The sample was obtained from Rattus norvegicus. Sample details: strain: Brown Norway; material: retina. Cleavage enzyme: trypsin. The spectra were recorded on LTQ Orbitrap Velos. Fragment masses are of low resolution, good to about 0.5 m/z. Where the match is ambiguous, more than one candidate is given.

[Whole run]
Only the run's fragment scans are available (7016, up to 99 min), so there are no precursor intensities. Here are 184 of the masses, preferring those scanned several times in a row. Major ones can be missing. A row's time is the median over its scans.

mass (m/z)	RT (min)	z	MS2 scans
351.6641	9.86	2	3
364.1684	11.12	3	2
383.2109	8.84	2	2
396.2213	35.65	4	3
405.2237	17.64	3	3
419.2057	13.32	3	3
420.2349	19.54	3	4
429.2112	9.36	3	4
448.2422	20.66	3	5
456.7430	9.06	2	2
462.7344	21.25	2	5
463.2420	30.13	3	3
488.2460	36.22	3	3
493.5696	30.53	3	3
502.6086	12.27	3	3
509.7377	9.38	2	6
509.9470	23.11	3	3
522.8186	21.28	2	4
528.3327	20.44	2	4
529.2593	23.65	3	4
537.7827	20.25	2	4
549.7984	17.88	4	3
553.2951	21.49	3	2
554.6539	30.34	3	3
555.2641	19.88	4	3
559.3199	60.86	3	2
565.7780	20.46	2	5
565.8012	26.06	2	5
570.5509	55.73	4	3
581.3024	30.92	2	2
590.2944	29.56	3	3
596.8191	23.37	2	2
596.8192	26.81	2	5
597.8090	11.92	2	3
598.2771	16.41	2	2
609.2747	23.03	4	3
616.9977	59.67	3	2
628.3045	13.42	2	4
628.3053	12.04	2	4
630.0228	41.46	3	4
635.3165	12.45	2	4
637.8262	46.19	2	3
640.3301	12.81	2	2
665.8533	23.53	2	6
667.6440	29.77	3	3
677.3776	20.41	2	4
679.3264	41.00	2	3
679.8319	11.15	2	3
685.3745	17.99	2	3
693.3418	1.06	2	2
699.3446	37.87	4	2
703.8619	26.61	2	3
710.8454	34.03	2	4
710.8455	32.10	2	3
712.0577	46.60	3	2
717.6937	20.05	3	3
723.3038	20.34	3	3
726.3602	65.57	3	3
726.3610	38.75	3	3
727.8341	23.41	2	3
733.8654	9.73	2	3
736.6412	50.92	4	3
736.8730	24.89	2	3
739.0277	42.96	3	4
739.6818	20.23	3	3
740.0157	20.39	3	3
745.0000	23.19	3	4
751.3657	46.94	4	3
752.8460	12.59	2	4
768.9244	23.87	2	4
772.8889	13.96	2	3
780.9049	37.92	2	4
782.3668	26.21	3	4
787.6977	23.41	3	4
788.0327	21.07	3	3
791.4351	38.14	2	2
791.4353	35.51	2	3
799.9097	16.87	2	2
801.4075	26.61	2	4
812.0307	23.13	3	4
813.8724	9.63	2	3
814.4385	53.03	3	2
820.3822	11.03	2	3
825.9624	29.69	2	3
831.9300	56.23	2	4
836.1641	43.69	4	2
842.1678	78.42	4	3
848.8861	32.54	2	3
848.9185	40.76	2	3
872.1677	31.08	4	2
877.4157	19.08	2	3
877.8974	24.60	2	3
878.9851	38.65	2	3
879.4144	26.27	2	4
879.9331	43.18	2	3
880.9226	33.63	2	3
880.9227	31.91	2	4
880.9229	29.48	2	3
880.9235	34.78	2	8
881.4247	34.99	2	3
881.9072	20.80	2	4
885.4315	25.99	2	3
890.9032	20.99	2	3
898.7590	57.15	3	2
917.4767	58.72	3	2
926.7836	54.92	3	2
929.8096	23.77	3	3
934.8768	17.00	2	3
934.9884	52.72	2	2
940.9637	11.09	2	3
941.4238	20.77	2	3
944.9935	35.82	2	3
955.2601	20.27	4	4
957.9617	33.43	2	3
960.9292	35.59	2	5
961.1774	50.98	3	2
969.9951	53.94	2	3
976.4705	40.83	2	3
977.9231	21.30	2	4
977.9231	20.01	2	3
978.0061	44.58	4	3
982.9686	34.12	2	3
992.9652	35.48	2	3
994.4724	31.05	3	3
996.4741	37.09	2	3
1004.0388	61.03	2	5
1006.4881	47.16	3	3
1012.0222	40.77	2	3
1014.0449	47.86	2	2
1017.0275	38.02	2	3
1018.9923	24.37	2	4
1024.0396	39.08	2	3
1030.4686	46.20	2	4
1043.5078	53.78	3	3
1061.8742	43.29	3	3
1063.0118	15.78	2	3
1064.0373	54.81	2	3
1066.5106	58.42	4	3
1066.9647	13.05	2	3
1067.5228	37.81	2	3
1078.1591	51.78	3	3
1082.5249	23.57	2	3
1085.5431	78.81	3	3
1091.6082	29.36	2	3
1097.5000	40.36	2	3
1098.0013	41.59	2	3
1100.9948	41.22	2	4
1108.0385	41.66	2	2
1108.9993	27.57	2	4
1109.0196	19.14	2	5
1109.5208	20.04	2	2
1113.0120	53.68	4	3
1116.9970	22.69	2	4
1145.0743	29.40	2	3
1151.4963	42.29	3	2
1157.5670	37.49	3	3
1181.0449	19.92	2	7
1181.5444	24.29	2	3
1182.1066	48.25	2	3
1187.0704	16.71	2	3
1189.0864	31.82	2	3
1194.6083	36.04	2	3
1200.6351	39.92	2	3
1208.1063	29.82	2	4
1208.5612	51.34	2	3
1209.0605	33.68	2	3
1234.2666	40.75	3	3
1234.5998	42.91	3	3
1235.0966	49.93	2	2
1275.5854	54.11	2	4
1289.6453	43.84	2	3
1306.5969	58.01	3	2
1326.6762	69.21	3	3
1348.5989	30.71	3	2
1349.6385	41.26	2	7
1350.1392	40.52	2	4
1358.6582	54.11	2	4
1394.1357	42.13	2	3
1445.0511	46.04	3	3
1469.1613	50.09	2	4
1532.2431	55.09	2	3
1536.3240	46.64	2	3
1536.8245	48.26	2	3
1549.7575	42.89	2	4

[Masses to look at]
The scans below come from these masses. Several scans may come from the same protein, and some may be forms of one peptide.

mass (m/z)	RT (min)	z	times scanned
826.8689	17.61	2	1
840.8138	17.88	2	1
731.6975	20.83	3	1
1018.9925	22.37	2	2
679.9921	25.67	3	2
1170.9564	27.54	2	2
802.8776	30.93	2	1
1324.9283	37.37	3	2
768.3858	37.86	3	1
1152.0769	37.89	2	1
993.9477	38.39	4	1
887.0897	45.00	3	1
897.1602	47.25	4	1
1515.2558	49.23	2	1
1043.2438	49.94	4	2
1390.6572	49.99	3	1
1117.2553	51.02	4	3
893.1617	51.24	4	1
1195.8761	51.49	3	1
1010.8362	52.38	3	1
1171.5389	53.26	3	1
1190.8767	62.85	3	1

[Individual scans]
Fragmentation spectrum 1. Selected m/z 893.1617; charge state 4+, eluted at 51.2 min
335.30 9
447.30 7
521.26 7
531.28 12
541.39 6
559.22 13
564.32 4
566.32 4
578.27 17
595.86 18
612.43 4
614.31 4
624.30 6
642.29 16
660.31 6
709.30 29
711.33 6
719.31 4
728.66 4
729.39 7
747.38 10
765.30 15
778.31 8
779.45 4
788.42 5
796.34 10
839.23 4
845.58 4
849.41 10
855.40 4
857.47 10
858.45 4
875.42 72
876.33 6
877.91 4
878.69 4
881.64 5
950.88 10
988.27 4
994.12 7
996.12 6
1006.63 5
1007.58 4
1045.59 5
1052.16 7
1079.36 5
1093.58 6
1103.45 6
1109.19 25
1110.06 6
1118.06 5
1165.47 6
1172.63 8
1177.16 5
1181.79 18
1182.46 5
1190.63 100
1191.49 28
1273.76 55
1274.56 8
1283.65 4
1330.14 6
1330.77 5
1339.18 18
Best match: VTLFEGENFQGC(cam)KFELSDDYPSLPSMGWTSK
Estimated confidence: very likely, 90%
Peak annotations: 335.30 is y3, 521.26 is y4, 578.27 is y5, 709.30 is y6, 796.34 is y7, 447.30 is y8++, 1006.63 is y9, 1093.58 is y10, 595.86 is y11++, 950.88 is b16++, 1109.19 is b19++, 1339.18 is b23++, 778.31 is y7-H2O, 875.42 is y8-H2O, 1172.63 is y11-H2O, 1181.79 is b20-H2O++, 1273.76 is b22-H2O++, 1330.14 is b23-H2O++, 1190.63 is y11 or b20++, 779.45 is y7-H2O iso1

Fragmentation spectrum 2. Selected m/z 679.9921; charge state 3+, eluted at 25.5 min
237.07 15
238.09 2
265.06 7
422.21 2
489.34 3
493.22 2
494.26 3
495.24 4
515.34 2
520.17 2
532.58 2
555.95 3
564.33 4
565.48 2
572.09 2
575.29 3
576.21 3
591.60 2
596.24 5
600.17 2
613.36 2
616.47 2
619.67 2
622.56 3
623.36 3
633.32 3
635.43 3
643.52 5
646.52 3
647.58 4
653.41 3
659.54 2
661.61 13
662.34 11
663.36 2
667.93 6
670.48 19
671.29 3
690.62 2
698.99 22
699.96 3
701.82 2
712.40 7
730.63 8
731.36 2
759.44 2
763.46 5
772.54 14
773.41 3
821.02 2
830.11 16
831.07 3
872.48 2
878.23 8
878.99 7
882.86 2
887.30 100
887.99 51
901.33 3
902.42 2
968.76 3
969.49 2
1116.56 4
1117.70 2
Best match: TYN(deam)DFGTQAHTGQLQSIR
Estimated confidence: toss-up, 60%
Other candidates: TYNDFGTQ(deam)AHTGQLQSIR, long shot, 30%
These differ only in where the modification sits.
Peak annotations, taking the likeliest candidate: 616.47 is y5, 555.95 is y10++, 670.48 is y12++, 698.99 is y13++, 772.54 is y14++, 830.11 is y15++, 887.30 is y16++, 265.06 is b2, 495.24 is b4, 661.61 is y12-H2O++, 237.07 is a2

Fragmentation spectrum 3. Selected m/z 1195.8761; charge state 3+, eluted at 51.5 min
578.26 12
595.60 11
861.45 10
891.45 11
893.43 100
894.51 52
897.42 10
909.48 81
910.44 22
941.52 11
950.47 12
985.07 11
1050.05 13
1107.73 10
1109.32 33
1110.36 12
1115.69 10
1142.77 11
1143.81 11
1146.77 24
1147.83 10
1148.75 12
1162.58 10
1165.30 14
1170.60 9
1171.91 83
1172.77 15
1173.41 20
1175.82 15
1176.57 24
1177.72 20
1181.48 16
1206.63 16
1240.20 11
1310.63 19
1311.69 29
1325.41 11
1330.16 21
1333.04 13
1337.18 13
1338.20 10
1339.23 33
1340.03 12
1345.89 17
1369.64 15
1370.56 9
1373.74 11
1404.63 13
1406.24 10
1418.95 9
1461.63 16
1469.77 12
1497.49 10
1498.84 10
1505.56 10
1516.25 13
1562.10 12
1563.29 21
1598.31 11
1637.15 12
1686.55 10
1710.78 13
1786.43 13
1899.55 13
Compared with scan 1, this peptide measures about 15.99 Da heavier. Recurring here: scan 1's b16++, b23++ and y5.
Best match: VTLFEGENFQGC(cam)KFELSDDYPSLPSM(ox)GWTSK
Estimated confidence: very likely, 90%
Peak annotations: 578.26 is y5, 909.48 is y8, 1206.63 is y11, 1369.64 is y12, 1686.55 is y15, 1498.84 is y26++, 1563.29 is y27++, 1637.15 is y28++, 950.47 is b16++, 1339.23 is b23++, 941.52 is b16-H2O++, 985.07 is b17-H2O++, 1181.48 is b20-H2O++, 1330.16 is b23-H2O++, 891.45 is y8-H2O or y16-H2O++, 1109.32 is b19++ or y10, 910.44 is y8 iso1, 1370.56 is y12 iso1

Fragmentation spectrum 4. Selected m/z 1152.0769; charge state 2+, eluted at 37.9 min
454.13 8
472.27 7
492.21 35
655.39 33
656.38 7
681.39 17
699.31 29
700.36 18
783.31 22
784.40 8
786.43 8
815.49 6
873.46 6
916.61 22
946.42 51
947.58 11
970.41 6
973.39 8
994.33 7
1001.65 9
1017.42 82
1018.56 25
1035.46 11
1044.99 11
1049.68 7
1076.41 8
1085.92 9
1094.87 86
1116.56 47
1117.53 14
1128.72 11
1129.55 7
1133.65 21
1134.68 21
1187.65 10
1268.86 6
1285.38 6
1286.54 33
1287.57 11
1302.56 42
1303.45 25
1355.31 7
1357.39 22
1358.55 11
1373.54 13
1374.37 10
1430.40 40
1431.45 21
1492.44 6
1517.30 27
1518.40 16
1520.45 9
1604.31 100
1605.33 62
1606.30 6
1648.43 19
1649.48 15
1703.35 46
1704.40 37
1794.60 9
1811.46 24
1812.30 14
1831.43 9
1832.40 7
Best match: DVGSLKVSSGAWVAYQYPGYR
Estimated confidence: near certain, 99%
Peak annotations: 492.21 is y4, 655.39 is y5, 783.31 is y6, 946.42 is y7, 1017.42 is y8, 1116.56 is y9, 1302.56 is y10, 1373.54 is y11, 1430.40 is y12, 1604.31 is y14, 916.61 is y16++, 1044.99 is y19++, 1094.87 is y20++, 472.27 is b5, 699.31 is b7, 786.43 is b8, 873.46 is b9, 1001.65 is b11, 1187.65 is b12, 1286.54 is b13, 1357.39 is b14, 1520.45 is b15, 1285.38 is y10-NH3, 454.13 is b5-H2O, 681.39 is b7-H2O, 973.39 is a11 or y17++, 656.38 is y5 iso1, 784.40 is y6 iso1, 947.58 is y7 iso1, 1018.56 is y8 iso1, 1117.53 is y9 iso1, 1287.57 is b13 iso1, 1303.45 is y10 iso1, 1358.55 is b14 iso1, 1374.37 is y11 iso1, 1431.45 is y12 iso1, 1605.33 is y14 iso1

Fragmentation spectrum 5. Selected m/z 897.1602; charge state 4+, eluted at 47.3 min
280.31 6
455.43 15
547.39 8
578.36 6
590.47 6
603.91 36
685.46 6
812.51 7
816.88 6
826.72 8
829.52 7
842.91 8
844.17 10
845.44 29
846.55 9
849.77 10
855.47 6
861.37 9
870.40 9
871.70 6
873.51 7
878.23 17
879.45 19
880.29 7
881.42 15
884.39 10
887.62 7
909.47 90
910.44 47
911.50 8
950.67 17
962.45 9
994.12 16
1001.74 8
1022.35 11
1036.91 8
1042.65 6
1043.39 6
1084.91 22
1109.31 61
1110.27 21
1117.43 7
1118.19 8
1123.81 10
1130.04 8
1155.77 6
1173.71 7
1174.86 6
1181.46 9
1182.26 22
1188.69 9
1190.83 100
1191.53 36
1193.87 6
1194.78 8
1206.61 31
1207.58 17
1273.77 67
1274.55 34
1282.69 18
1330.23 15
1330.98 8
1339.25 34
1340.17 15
The same neutral mass as scan 3, at another charge, but 4 min earlier. Recurring here: that scan's b16++, b23++, y5, y8 and y11.
Best match: VTLFEGENFQGC(cam)KFELSDDYPSLPSM(ox)GWTSK
Estimated confidence: very likely, 90%
Peak annotations: 578.36 is y5, 812.51 is y7, 909.47 is y8, 455.43 is y8++, 1022.35 is y9, 1206.61 is y11, 603.91 is y11++, 685.46 is y12++, 844.17 is y15++, 590.47 is b5, 829.52 is b14++, 950.67 is b16++, 994.12 is b17++, 1190.83 is b20++, 1282.69 is b22++, 1339.25 is b23++, 1173.71 is y20-H2O++, 1181.46 is b20-H2O++, 1273.77 is b22-H2O++, 1330.23 is b23-H2O++, 1109.31 is y10 or b19++, 910.44 is y8 iso1, 1207.58 is y11 iso1

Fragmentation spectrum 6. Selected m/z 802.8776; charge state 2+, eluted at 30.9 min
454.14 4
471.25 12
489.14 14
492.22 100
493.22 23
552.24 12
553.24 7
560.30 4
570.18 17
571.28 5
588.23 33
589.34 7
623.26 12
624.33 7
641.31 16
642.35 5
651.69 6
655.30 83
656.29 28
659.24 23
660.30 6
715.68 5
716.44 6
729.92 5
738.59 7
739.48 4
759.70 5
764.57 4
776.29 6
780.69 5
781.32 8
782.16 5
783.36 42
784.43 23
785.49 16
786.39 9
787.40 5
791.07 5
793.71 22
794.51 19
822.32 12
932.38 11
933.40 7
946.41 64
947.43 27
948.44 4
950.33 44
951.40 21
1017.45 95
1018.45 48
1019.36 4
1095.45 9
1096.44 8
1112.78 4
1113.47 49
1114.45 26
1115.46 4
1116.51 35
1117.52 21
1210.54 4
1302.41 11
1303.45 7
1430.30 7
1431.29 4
Against scan 4, the neutral mass is about 698.40 Da lighter. Recurring here: scan 4's y4, y5, y6, y7, y8 and y9. Shifted by that mass: scan 4's b12 to 489.14 (b5 here), b13 to 588.23 (b6 here), b14 to 659.24 (b7 here), b15 to 822.32 (b8 here).
Best match: SSGAWVAYQYPGYR
Estimated confidence: near certain, 99%
Peak annotations: 492.22 is y4, 655.30 is y5, 783.36 is y6, 946.41 is y7, 1017.45 is y8, 1116.51 is y9, 651.69 is y10++, 489.14 is b5, 588.23 is b6, 659.24 is b7, 822.32 is b8, 950.33 is b9, 1113.47 is b10, 1210.54 is b11, 471.25 is b5-H2O, 570.18 is b6-H2O, 641.31 is b7-H2O, 932.38 is b9-H2O, 1095.45 is b10-H2O, 560.30 is a6, 793.71 is precursor-H2O++, 493.22 is y4 iso1, 571.28 is b6-H2O iso1, 589.34 is b6 iso1, 642.35 is b7-H2O iso1, 656.29 is y5 iso1, 660.30 is b7 iso1, 784.43 is y6 iso1, 947.43 is y7 iso1, 951.40 is b9 iso1, 1018.45 is y8 iso1, 1114.45 is b10 iso1, 1117.52 is y9 iso1

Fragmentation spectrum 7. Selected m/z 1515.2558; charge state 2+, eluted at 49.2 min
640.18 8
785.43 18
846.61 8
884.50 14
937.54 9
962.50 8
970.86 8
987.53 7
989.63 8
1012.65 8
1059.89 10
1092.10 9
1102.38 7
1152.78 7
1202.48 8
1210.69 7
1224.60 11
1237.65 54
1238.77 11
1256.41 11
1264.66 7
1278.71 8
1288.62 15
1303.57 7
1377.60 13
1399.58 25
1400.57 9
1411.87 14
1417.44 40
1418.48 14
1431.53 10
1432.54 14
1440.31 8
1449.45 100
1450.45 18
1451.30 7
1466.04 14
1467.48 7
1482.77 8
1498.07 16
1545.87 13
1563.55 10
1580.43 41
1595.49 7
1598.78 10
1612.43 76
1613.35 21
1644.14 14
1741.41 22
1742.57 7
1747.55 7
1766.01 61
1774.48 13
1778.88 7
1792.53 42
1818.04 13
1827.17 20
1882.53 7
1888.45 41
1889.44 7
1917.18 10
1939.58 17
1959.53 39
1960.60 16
Best match: SVKVENGAWVAFEYPDFQGQQFILEK
Estimated confidence: very likely, 90%
Peak annotations: 1237.65 is y10, 1449.45 is y12, 1612.43 is y13, 1741.41 is y14, 1888.45 is y15, 1959.53 is y16, 1417.44 is b13, 1580.43 is b14, 1792.53 is b16, 1939.58 is b17, 1377.60 is b24++, 1431.53 is y12-H2O, 1432.54 is y12-NH3, 1595.49 is y13-NH3, 640.18 is b6-NH3, 1563.55 is b14-NH3, 1774.48 is b16-H2O, 1238.77 is y10 iso1, 1418.48 is b13 iso1, 1450.45 is y12 iso1, 1613.35 is y13 iso1, 1742.57 is y14 iso1, 1889.44 is y15 iso1, 1960.60 is y16 iso1

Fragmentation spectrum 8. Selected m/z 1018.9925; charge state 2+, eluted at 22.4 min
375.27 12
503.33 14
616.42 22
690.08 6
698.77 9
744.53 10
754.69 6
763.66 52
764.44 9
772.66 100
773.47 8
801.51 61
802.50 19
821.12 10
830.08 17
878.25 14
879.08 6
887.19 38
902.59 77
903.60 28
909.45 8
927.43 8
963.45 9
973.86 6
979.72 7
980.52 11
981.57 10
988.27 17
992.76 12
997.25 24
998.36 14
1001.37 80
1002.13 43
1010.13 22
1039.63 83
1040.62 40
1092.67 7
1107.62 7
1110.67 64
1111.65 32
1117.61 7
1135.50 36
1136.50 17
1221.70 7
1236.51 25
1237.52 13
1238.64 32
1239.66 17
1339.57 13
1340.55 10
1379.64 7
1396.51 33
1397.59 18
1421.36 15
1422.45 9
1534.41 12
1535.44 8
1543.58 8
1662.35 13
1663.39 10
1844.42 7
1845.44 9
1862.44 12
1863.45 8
Best match: TYNDFGTQAHTGQLQSIR
Estimated confidence: near certain, 99%
Peak annotations: 375.27 is y3, 503.33 is y4, 616.42 is y5, 744.53 is y6, 801.51 is y7, 902.59 is y8, 1039.63 is y9, 1110.67 is y10, 1238.64 is y11, 698.77 is y13++, 772.66 is y14++, 830.08 is y15++, 887.19 is y16++, 927.43 is b8, 1135.50 is b10, 1236.51 is b11, 1092.67 is y10-H2O, 1221.70 is y11-NH3, 1379.64 is y13-NH3, 690.08 is y13-H2O++, 763.66 is y14-H2O++, 821.12 is y15-H2O++, 909.45 is b8-H2O, 980.52 is b9-H2O, 1117.61 is b10-H2O, 1107.62 is a10, 1010.13 is precursor-H2O++, 802.50 is y7 iso1, 903.60 is y8 iso1, 1040.62 is y9 iso1, 1111.65 is y10 iso1, 1136.50 is b10 iso1, 1237.52 is b11 iso1, 1239.66 is y11 iso1

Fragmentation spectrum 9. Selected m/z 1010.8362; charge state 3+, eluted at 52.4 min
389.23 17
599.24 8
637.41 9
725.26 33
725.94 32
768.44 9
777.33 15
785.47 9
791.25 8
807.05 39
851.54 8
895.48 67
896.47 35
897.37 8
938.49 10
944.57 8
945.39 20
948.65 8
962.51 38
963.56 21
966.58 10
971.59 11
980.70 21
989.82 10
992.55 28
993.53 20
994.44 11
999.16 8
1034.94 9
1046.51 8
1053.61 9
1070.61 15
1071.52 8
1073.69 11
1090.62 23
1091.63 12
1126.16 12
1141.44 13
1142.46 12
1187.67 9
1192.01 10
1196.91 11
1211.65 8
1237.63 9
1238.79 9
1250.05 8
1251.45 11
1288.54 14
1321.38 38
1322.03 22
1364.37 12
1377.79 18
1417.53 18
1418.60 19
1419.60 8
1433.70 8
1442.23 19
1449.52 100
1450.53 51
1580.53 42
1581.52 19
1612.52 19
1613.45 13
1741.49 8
Best match: SVKVENGAWVAFEYPDFQ(deam)GQQFILEK
Estimated confidence: toss-up, 60%
Other candidates: SVKVENGAWVAFEYPDFQGQQFILEK selected as M+1, long shot, 10%
Either deamidation, or the instrument picked a heavier isotope.
Peak annotations, taking the likeliest candidate: 777.33 is y6, 962.51 is y8, 725.94 is y12++, 807.05 is y13++, 980.70 is y16++, 1187.67 is y20++, 785.47 is b8, 1070.61 is b10, 1141.44 is b11, 1288.54 is b12, 1417.53 is b13, 1580.53 is b14, 791.25 is b14++, 1034.94 is b18++, 1192.01 is b21++, 1321.38 is b23++, 389.23 is y3 or y6++, 945.39 is y15++ or y8-NH3, 1433.70 is b25-H2O++ or y12-NH3, 963.56 is y8 iso1, 1071.52 is b10 iso1, 1418.60 is b13 iso1, 1581.52 is b14 iso1

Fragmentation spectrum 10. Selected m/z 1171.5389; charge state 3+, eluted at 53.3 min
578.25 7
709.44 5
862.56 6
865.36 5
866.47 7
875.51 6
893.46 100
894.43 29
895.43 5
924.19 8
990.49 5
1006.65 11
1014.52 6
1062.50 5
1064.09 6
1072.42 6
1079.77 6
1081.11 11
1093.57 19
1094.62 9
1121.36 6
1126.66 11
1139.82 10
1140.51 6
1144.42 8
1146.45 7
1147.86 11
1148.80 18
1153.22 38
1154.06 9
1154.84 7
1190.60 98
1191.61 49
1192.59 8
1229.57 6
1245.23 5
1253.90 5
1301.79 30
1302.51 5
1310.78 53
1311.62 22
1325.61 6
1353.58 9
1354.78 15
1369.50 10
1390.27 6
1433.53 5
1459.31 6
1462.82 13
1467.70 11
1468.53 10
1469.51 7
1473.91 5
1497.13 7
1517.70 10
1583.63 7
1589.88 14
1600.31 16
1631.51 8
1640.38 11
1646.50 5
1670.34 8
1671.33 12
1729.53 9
Against scan 1, this peptide measures about 57.02 Da lighter. Shared peaks include that scan's y5, y6, y9 and y10. Shifted by that mass, divided by the ion's charge: scan 1's b23++ to 1310.78.
Best match: VTLFEGENFQGCKFELSDDYPSLPSMGWTSK
Estimated confidence: near certain, 99%
Peak annotations: 578.25 is y5, 709.44 is y6, 893.46 is y8, 1006.65 is y9, 1093.57 is y10, 1190.60 is y11, 1353.58 is y12, 1583.63 is y14, 1369.50 is y24++, 1433.53 is y25++, 1600.31 is y28++, 1325.61 is b12, 865.36 is b15++, 1310.78 is b23++, 1589.88 is b28++, 1640.38 is b29++, 1229.57 is y22-H2O++, 1517.70 is y27-H2O++, 1153.22 is b20-H2O++, 1245.23 is b22-H2O++, 1301.79 is b23-H2O++, 1459.31 is b26-H2O++, 894.43 is y8 iso1, 1191.61 is y11 iso1

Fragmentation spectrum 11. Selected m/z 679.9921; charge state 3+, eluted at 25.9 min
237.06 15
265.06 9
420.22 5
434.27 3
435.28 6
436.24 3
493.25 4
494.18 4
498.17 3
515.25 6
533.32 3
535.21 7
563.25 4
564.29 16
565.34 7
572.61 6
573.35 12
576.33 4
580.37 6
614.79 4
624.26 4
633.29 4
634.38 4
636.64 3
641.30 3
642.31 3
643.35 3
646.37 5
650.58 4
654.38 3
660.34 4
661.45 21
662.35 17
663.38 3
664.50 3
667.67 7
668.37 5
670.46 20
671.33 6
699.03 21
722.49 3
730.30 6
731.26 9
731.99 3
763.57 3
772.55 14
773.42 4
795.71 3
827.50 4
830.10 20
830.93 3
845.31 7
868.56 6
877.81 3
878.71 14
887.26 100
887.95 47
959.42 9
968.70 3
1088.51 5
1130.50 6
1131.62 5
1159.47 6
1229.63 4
Best match: TYNDFGTQAHTGQLQ(deam)SIR
Estimated confidence: long shot, 15%
Other candidates: TYNDFGTQ(deam)AHTGQLQSIR, long shot, 15%; TYNDFGTQAHTGQ(deam)LQSIR, long shot, 10%; TYN(deam)DFGTQAHTGQLQSIR, long shot, 5%
These differ only in where the modification sits.
Peak annotations, taking the likeliest candidate: 887.26 is y16++, 265.06 is b2, 494.18 is b4, 641.30 is b5, 878.71 is y16-H2O++, 624.26 is b5-NH3, 237.06 is a2

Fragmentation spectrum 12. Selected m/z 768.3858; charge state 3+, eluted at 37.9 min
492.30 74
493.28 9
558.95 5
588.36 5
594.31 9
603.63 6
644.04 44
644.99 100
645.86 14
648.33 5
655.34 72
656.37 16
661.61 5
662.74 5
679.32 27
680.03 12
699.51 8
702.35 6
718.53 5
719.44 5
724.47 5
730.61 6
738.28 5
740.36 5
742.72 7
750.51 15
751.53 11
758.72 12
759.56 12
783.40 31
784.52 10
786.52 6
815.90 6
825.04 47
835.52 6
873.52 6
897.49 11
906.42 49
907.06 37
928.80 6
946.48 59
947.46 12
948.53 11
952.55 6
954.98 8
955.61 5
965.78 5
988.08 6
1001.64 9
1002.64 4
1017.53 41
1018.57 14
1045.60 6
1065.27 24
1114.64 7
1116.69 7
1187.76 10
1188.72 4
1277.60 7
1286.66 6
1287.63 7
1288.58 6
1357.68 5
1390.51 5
The same neutral mass as scan 4, at another charge and at about the same time. Recurring here: that scan's b13, b14, y4, y5, y6, y7, y8 and y9.
Best match: DVGSLKVSSGAWVAYQYPGYR
Estimated confidence: near certain, 99%
Peak annotations: 492.30 is y4, 655.34 is y5, 783.40 is y6, 946.48 is y7, 1017.53 is y8, 1116.69 is y9, 558.95 is y9++, 759.56 is y13++, 699.51 is b7, 786.52 is b8, 873.52 is b9, 1001.64 is b11, 1187.76 is b12, 594.31 is b12++, 1286.66 is b13, 644.04 is b13++, 1357.68 is b14, 679.32 is b14++, 825.04 is b16++, 906.42 is b17++, 954.98 is b18++, 1065.27 is b20++, 750.51 is y13-H2O++, 815.90 is b16-H2O++, 897.49 is b17-H2O++, 493.28 is y4 iso1, 656.37 is y5 iso1, 784.52 is y6 iso1, 947.46 is y7 iso1, 1002.64 is b11 iso1, 1018.57 is y8 iso1, 1188.72 is b12 iso1

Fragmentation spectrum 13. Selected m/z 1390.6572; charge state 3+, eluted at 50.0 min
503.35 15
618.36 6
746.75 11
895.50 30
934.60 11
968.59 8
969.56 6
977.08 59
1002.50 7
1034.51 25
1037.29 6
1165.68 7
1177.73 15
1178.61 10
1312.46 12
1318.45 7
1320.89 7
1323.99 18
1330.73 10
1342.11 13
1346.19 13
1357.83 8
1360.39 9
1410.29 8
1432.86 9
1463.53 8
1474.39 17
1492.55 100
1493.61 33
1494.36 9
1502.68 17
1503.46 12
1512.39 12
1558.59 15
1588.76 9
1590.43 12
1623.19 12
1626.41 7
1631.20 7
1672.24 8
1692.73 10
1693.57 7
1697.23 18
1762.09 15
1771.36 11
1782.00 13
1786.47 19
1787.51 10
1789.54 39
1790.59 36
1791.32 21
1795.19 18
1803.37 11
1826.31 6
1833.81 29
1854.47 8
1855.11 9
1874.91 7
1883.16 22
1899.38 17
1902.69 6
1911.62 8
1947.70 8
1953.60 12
Best match: VTLFEGENFQGC(cam)KFELSDDYPSLPSMGWTSKDVGSLK selected as M+1
Estimated confidence: near certain, 99%
Peak annotations: 503.35 is y5, 618.36 is y6, 934.60 is y9, 1492.55 is y14, 1692.73 is y16, 1789.54 is y17, 895.50 is y17++, 977.08 is y18++, 1034.51 is y19++, 1502.68 is y27++, 1697.23 is y30++, 1762.09 is y31++, 1855.11 is y33++, 1037.29 is b9, 1786.47 is b15, 1833.81 is b32++, 1883.16 is b33++, 1911.62 is b34++, 1320.89 is y24-H2O++, 1631.20 is y29-H2O++, 1902.69 is b34-H2O++, 746.75 is y14++ or b13-H2O++, 1493.61 is y14 iso1, 1693.57 is y16 iso1, 1787.51 is b15 iso1, 1790.59 is y17 iso1

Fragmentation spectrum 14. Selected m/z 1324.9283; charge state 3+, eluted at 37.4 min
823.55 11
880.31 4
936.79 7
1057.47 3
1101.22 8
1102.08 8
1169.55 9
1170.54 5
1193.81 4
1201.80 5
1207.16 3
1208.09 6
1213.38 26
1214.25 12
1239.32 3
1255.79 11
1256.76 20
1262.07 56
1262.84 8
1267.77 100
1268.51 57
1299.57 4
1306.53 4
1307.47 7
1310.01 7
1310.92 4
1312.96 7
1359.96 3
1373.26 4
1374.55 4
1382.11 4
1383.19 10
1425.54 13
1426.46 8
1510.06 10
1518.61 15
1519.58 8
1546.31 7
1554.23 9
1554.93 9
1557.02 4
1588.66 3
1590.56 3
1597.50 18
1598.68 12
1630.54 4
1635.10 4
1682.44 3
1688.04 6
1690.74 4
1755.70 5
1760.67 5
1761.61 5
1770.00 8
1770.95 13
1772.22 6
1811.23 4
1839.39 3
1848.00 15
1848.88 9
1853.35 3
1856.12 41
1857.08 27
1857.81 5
Best match: GDYPC(cam)WSAWSGSSGHHSNQLLSFRPVLC(cam)ANHSDSR
Estimated confidence: near certain, 99%
Peak annotations: 1255.79 is y11, 823.55 is y14++, 1101.22 is y19++, 1169.55 is y20++, 1382.11 is y25++, 1425.54 is y26++, 1518.61 is y27++, 1554.23 is y28++, 1597.50 is y29++, 1690.74 is y30++, 1770.95 is y31++, 1213.38 is y32+++, 1267.77 is y33+++, 1208.09 is b22++, 1856.12 is b33++, 1510.06 is y27-H2O++ or y27-NH3++

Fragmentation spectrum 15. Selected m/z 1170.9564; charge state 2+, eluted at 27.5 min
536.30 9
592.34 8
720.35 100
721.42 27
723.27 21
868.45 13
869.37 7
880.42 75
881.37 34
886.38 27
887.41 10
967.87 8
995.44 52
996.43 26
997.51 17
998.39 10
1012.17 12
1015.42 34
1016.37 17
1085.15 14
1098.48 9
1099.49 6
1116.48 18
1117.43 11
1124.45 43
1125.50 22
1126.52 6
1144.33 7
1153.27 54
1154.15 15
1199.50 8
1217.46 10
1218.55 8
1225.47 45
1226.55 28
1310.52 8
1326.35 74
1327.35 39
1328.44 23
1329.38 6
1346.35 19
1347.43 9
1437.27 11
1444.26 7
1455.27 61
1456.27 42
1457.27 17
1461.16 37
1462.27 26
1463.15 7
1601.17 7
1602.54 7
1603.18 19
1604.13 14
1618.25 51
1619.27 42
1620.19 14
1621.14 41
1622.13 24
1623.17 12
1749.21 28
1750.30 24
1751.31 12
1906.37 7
Best match: GDFSGQMYETTEDC(cam)PSTMER
Estimated confidence: near certain, 99%
Peak annotations: 536.30 is y4, 720.35 is y6, 880.42 is y7, 995.44 is y8, 1124.45 is y9, 1225.47 is y10, 1326.35 is y11, 1455.27 is y12, 967.87 is y16++, 1085.15 is y18++, 592.34 is b6, 723.27 is b7, 886.38 is b8, 1015.42 is b9, 1116.48 is b10, 1217.46 is b11, 1346.35 is b12, 868.45 is b8-H2O, 1098.48 is b10-H2O, 1199.50 is b11-H2O, 1444.26 is b13-NH3, 721.42 is y6 iso1, 881.37 is y7 iso1, 887.41 is b8 iso1, 996.43 is y8 iso1, 1016.37 is b9 iso1, 1117.43 is b10 iso1, 1125.50 is y9 iso1, 1218.55 is b11 iso1, 1226.55 is y10 iso1, 1327.35 is y11 iso1, 1347.43 is b12 iso1, 1456.27 is y12 iso1

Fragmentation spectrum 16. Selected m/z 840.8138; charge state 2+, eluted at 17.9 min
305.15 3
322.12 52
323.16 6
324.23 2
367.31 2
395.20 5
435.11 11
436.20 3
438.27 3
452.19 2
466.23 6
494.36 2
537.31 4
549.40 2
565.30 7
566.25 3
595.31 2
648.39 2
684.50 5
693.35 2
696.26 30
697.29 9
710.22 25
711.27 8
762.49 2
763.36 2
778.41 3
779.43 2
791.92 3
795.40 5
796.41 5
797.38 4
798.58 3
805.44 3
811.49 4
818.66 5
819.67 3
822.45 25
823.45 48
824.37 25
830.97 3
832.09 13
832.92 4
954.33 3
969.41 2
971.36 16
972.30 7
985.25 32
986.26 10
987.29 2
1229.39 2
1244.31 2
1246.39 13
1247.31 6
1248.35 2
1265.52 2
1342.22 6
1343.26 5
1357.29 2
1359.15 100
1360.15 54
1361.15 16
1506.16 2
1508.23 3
Best match: RYDC(cam)DC(cam)DC(cam)VDFR
Estimated confidence: near certain, 99%
Peak annotations: 322.12 is y2, 696.26 is y5, 971.36 is y7, 1246.39 is y9, 435.11 is b3, 595.31 is b4, 710.22 is b5, 985.25 is b7, 1244.31 is b9, 305.15 is y2-NH3, 954.33 is y7-NH3, 1229.39 is y9-NH3, 832.09 is precursor-H2O++, 436.20 is b3 iso1, 697.29 is y5 iso1, 711.27 is b5 iso1, 972.30 is y7 iso1, 986.26 is b7 iso1, 1247.31 is y9 iso1

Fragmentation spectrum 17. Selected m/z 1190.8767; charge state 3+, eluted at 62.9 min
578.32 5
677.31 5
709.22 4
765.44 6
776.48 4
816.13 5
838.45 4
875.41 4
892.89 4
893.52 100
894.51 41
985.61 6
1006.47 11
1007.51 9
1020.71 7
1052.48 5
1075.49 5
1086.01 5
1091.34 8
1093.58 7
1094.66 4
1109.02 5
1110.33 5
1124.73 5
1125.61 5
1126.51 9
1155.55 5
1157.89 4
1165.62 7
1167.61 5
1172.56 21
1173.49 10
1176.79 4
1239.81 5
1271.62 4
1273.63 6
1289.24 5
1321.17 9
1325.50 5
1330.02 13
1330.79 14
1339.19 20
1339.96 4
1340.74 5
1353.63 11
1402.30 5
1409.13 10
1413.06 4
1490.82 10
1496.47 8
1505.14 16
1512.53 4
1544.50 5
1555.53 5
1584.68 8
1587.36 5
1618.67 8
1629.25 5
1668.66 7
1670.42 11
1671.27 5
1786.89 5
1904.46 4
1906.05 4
Best match: VTLFEGENFQGC(cam)KFELSDDYPSLPSMGWTSK selected as M+1
Estimated confidence: very likely, 85%
Peak annotations: 578.32 is y5, 709.22 is y6, 893.52 is y8, 1006.47 is y9, 1093.58 is y10, 1353.63 is y12, 677.31 is y12++, 1340.74 is y23++, 1490.82 is y26++, 776.48 is b7, 1786.89 is b15, 1109.02 is b19++, 1339.19 is b23++, 1496.47 is b26++, 1618.67 is b28++, 875.41 is y8-H2O, 1075.49 is y10-H2O, 1172.56 is y11-H2O, 1273.63 is b22-H2O++, 1330.02 is b23-H2O++, 894.51 is y8 iso1, 1007.51 is y9 iso1, 1173.49 is y11-H2O iso1

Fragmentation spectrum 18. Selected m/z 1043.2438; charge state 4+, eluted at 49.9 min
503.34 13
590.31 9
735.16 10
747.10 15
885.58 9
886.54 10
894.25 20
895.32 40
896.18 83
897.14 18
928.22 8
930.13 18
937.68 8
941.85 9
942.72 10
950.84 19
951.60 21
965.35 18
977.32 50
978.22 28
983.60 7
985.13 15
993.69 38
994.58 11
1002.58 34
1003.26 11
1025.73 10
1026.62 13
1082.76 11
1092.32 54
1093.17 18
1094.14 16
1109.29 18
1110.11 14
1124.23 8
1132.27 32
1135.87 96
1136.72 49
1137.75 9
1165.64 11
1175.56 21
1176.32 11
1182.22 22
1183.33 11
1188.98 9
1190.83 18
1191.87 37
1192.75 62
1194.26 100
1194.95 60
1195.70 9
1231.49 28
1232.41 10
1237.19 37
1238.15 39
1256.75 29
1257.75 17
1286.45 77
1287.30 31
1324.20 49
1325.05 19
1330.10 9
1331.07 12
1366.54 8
Best match: VTLFEGENFQGC(cam)KFELSDDYPSLPSMGWTSKDVGSLK selected as M+1
Estimated confidence: very likely, 85%
Peak annotations: 503.34 is y5, 977.32 is y18++, 1092.32 is y20++, 1135.87 is y21++, 1191.87 is y22++, 1256.75 is y23++, 930.13 is y25+++, 983.60 is y26+++, 1002.58 is y27+++, 1132.27 is y30+++, 1194.26 is y32+++, 1237.19 is y33+++, 590.31 is b5, 1165.64 is b10, 894.25 is b15++, 1109.29 is b19++, 1190.83 is b20++, 747.10 is y14++ or b13-H2O++, 1330.10 is y24++ or b23-H2O++

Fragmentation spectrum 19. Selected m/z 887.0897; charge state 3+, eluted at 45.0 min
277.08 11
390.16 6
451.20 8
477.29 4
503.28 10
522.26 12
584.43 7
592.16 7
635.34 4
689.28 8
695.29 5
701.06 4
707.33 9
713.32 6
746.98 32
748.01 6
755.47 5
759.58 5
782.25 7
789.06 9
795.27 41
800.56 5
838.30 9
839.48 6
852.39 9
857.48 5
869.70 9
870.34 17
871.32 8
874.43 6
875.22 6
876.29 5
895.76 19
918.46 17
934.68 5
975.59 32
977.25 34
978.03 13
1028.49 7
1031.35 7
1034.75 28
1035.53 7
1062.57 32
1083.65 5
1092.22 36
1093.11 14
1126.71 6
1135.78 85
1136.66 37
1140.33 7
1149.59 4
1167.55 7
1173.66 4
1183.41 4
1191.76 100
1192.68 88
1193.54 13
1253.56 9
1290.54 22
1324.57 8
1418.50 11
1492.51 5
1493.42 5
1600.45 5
Best match: FELSDDYPSLPSMGWTSKDVGSLK
Estimated confidence: very likely, 90%
Peak annotations: 503.28 is y5, 934.68 is y9, 746.98 is y14++, 895.76 is y17++, 977.25 is y18++, 1034.75 is y19++, 1092.22 is y20++, 1135.78 is y21++, 795.27 is y22+++, 277.08 is b2, 390.16 is b3, 477.29 is b4, 592.16 is b5, 707.33 is b6, 870.34 is b7, 1167.55 is b10, 1290.54 is y12-H2O, 852.39 is b7-H2O, 1149.59 is b10-H2O, 1191.76 is b22-H2O++ or y22++, 871.32 is b7 iso1

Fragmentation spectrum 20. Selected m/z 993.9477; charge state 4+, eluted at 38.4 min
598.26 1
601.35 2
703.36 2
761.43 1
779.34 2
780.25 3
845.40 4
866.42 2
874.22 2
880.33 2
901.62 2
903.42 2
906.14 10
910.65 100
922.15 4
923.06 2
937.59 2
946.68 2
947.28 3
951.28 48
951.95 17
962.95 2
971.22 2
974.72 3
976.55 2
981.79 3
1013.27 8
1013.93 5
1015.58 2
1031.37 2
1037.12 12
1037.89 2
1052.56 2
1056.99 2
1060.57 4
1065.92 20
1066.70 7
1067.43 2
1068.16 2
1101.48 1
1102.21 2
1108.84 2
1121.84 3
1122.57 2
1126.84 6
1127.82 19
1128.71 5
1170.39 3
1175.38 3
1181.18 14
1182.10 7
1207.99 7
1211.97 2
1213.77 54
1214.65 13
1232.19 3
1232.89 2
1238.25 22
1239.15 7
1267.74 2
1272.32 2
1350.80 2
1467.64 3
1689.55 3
Best match: GDYPC(cam)WSAWSGSSGHHSNQLLSFRPVLC(cam)ANHSDSR
Estimated confidence: very likely, 90%
Peak annotations: 1238.25 is y21++, 951.28 is y26+++, 1013.27 is y27+++, 1065.92 is y29+++, 1127.82 is y30+++, 1181.18 is y31+++, 866.42 is b7, 1207.99 is b22++

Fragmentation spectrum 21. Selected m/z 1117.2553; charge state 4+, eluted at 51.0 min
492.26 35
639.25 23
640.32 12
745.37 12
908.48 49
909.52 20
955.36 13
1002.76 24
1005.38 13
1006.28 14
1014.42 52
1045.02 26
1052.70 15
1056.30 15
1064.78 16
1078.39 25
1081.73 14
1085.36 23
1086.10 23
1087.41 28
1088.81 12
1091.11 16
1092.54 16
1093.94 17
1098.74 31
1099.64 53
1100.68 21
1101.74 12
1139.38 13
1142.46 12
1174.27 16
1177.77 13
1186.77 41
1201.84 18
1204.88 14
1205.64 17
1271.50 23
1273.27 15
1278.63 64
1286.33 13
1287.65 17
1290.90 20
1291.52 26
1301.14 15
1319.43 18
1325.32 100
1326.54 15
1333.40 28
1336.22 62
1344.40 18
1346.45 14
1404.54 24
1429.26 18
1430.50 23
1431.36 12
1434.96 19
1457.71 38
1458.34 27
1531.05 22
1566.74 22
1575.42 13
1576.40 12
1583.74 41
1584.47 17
Best match: unassigned

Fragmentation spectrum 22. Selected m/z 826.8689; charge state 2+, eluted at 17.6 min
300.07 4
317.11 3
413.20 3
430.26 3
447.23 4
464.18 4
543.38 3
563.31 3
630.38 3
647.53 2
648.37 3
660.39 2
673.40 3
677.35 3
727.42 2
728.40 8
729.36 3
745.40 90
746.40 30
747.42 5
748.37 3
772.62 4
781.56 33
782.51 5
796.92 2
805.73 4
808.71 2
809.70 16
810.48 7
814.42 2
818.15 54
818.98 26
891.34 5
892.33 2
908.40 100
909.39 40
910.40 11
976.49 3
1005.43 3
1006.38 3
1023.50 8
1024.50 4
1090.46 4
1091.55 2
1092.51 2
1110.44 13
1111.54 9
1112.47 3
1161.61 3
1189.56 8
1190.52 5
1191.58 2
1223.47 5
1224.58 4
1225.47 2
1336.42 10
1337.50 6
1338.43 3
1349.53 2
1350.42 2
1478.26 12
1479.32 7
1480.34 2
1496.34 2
Best match: C(cam)RLLSDC(cam)ANVC(cam)ER
Estimated confidence: near certain, 99%
Peak annotations: 464.18 is y3, 563.31 is y4, 677.35 is y5, 908.40 is y7, 1023.50 is y8, 1110.44 is y9, 1223.47 is y10, 1336.42 is y11, 317.11 is b2, 430.26 is b3, 543.38 is b4, 630.38 is b5, 745.40 is b6, 976.49 is b8, 1090.46 is b9, 1189.56 is b10, 1349.53 is b11, 447.23 is y3-NH3, 891.34 is y7-NH3, 1005.43 is y8-H2O, 300.07 is b2-NH3, 413.20 is b3-NH3, 727.42 is b6-H2O, 728.40 is b6-NH3, 1161.61 is a10, 818.15 is precursor-H2O++, 729.36 is b6-NH3 iso1, 746.40 is b6 iso1, 892.33 is y7-NH3 iso1, 909.39 is y7 iso1, 1024.50 is y8 iso1, 1091.55 is b9 iso1, 1111.54 is y9 iso1, 1190.52 is b10 iso1, 1224.58 is y10 iso1, 1337.50 is y11 iso1, 1350.42 is b11 iso1

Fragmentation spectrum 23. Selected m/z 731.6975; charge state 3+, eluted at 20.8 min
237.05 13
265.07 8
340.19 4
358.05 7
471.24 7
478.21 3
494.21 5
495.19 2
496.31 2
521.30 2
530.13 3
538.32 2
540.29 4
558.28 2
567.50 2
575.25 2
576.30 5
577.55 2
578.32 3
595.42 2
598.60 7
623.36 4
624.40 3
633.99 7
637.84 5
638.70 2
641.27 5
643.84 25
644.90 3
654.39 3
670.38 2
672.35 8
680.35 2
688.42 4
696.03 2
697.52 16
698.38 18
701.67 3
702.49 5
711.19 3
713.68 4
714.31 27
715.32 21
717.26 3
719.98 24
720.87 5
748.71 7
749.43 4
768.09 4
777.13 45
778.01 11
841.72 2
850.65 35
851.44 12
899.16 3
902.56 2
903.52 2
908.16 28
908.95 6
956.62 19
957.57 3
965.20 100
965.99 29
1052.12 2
Against scan 8, this peptide measures about 156.10 Da heavier. Moved by the same mass, divided by the ion's charge: that scan's y13++ to 777.13 (y14++ here), y14++ to 850.65 (y15++ here), y15++ to 908.16 (y16++ here), y16++ to 965.20 (y17++ here).
Best match: TYNDFGTQAHTGQLQSIRR
Estimated confidence: near certain, 99%
Peak annotations: 633.99 is y11++, 777.13 is y14++, 850.65 is y15++, 908.16 is y16++, 965.20 is y17++, 643.84 is y17+++, 265.07 is b2, 494.21 is b4, 641.27 is b5, 680.35 is b6-H2O, 237.05 is a2, 495.19 is b4 iso1

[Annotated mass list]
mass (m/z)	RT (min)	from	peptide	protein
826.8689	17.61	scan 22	C(cam)RLLSDC(cam)ANVC(cam)ER	Cryba2
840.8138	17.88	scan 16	RYDC(cam)DC(cam)DC(cam)VDFR	Crygs
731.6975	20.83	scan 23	TYNDFGTQAHTGQLQSIRR	Cryba2
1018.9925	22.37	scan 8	TYNDFGTQAHTGQLQSIR	Cryba2
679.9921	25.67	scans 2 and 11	TYN(deam)DFGTQAHTGQLQSIR (site uncertain)	Cryba2
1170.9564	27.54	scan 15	GDFSGQMYETTEDC(cam)PSTMER	Crygs
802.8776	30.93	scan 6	SSGAWVAYQYPGYR	Cryba2
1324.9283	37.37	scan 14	GDYPC(cam)WSAWSGSSGHHSNQLLSFRPVLC(cam)ANHSDSR	Cryba2
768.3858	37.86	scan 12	DVGSLKVSSGAWVAYQYPGYR	Cryba2
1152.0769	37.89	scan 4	DVGSLKVSSGAWVAYQYPGYR	Cryba2
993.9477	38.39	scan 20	GDYPC(cam)WSAWSGSSGHHSNQLLSFRPVLC(cam)ANHSDSR	Cryba2
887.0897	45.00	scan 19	FELSDDYPSLPSMGWTSKDVGSLK	Cryba2
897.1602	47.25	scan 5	VTLFEGENFQGC(cam)KFELSDDYPSLPSM(ox)GWTSK	Cryba2
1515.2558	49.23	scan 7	SVKVENGAWVAFEYPDFQGQQFILEK	Cryba2
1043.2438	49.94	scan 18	VTLFEGENFQGC(cam)KFELSDDYPSLPSMGWTSKDVGSLK selected as M+1	Cryba2
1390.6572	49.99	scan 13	VTLFEGENFQGC(cam)KFELSDDYPSLPSMGWTSKDVGSLK selected as M+1	Cryba2
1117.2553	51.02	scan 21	not assigned	-
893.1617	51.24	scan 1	VTLFEGENFQGC(cam)KFELSDDYPSLPSMGWTSK	Cryba2
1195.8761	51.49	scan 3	VTLFEGENFQGC(cam)KFELSDDYPSLPSM(ox)GWTSK	Cryba2
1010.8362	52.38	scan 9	SVKVENGAWVAFEYPDFQ(deam)GQQFILEK (uncertain)	Cryba2, if the peptide is right
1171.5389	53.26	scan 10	VTLFEGENFQGCKFELSDDYPSLPSMGWTSK	Cryba2
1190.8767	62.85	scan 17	VTLFEGENFQGC(cam)KFELSDDYPSLPSMGWTSK selected as M+1	Cryba2

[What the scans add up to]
- Scans 1, 2, 3, 4, 5, 6, 7, 8, 10, 12, 13, 14, 17, 18, 19, 20, 22 and 23: 10 peptides of Beta-crystallin A2 (Cryba2, F7ET28). These scans cover residues 27-39, 47-159 and 176-194 of its 197 residues. Scans 9 and 11 may belong here too.
- Scans 15 and 16: 2 peptides of Gamma-crystallin S (Crygs, P0C5E9). These scans cover residues 20-31 and 102-121 of its 178 residues.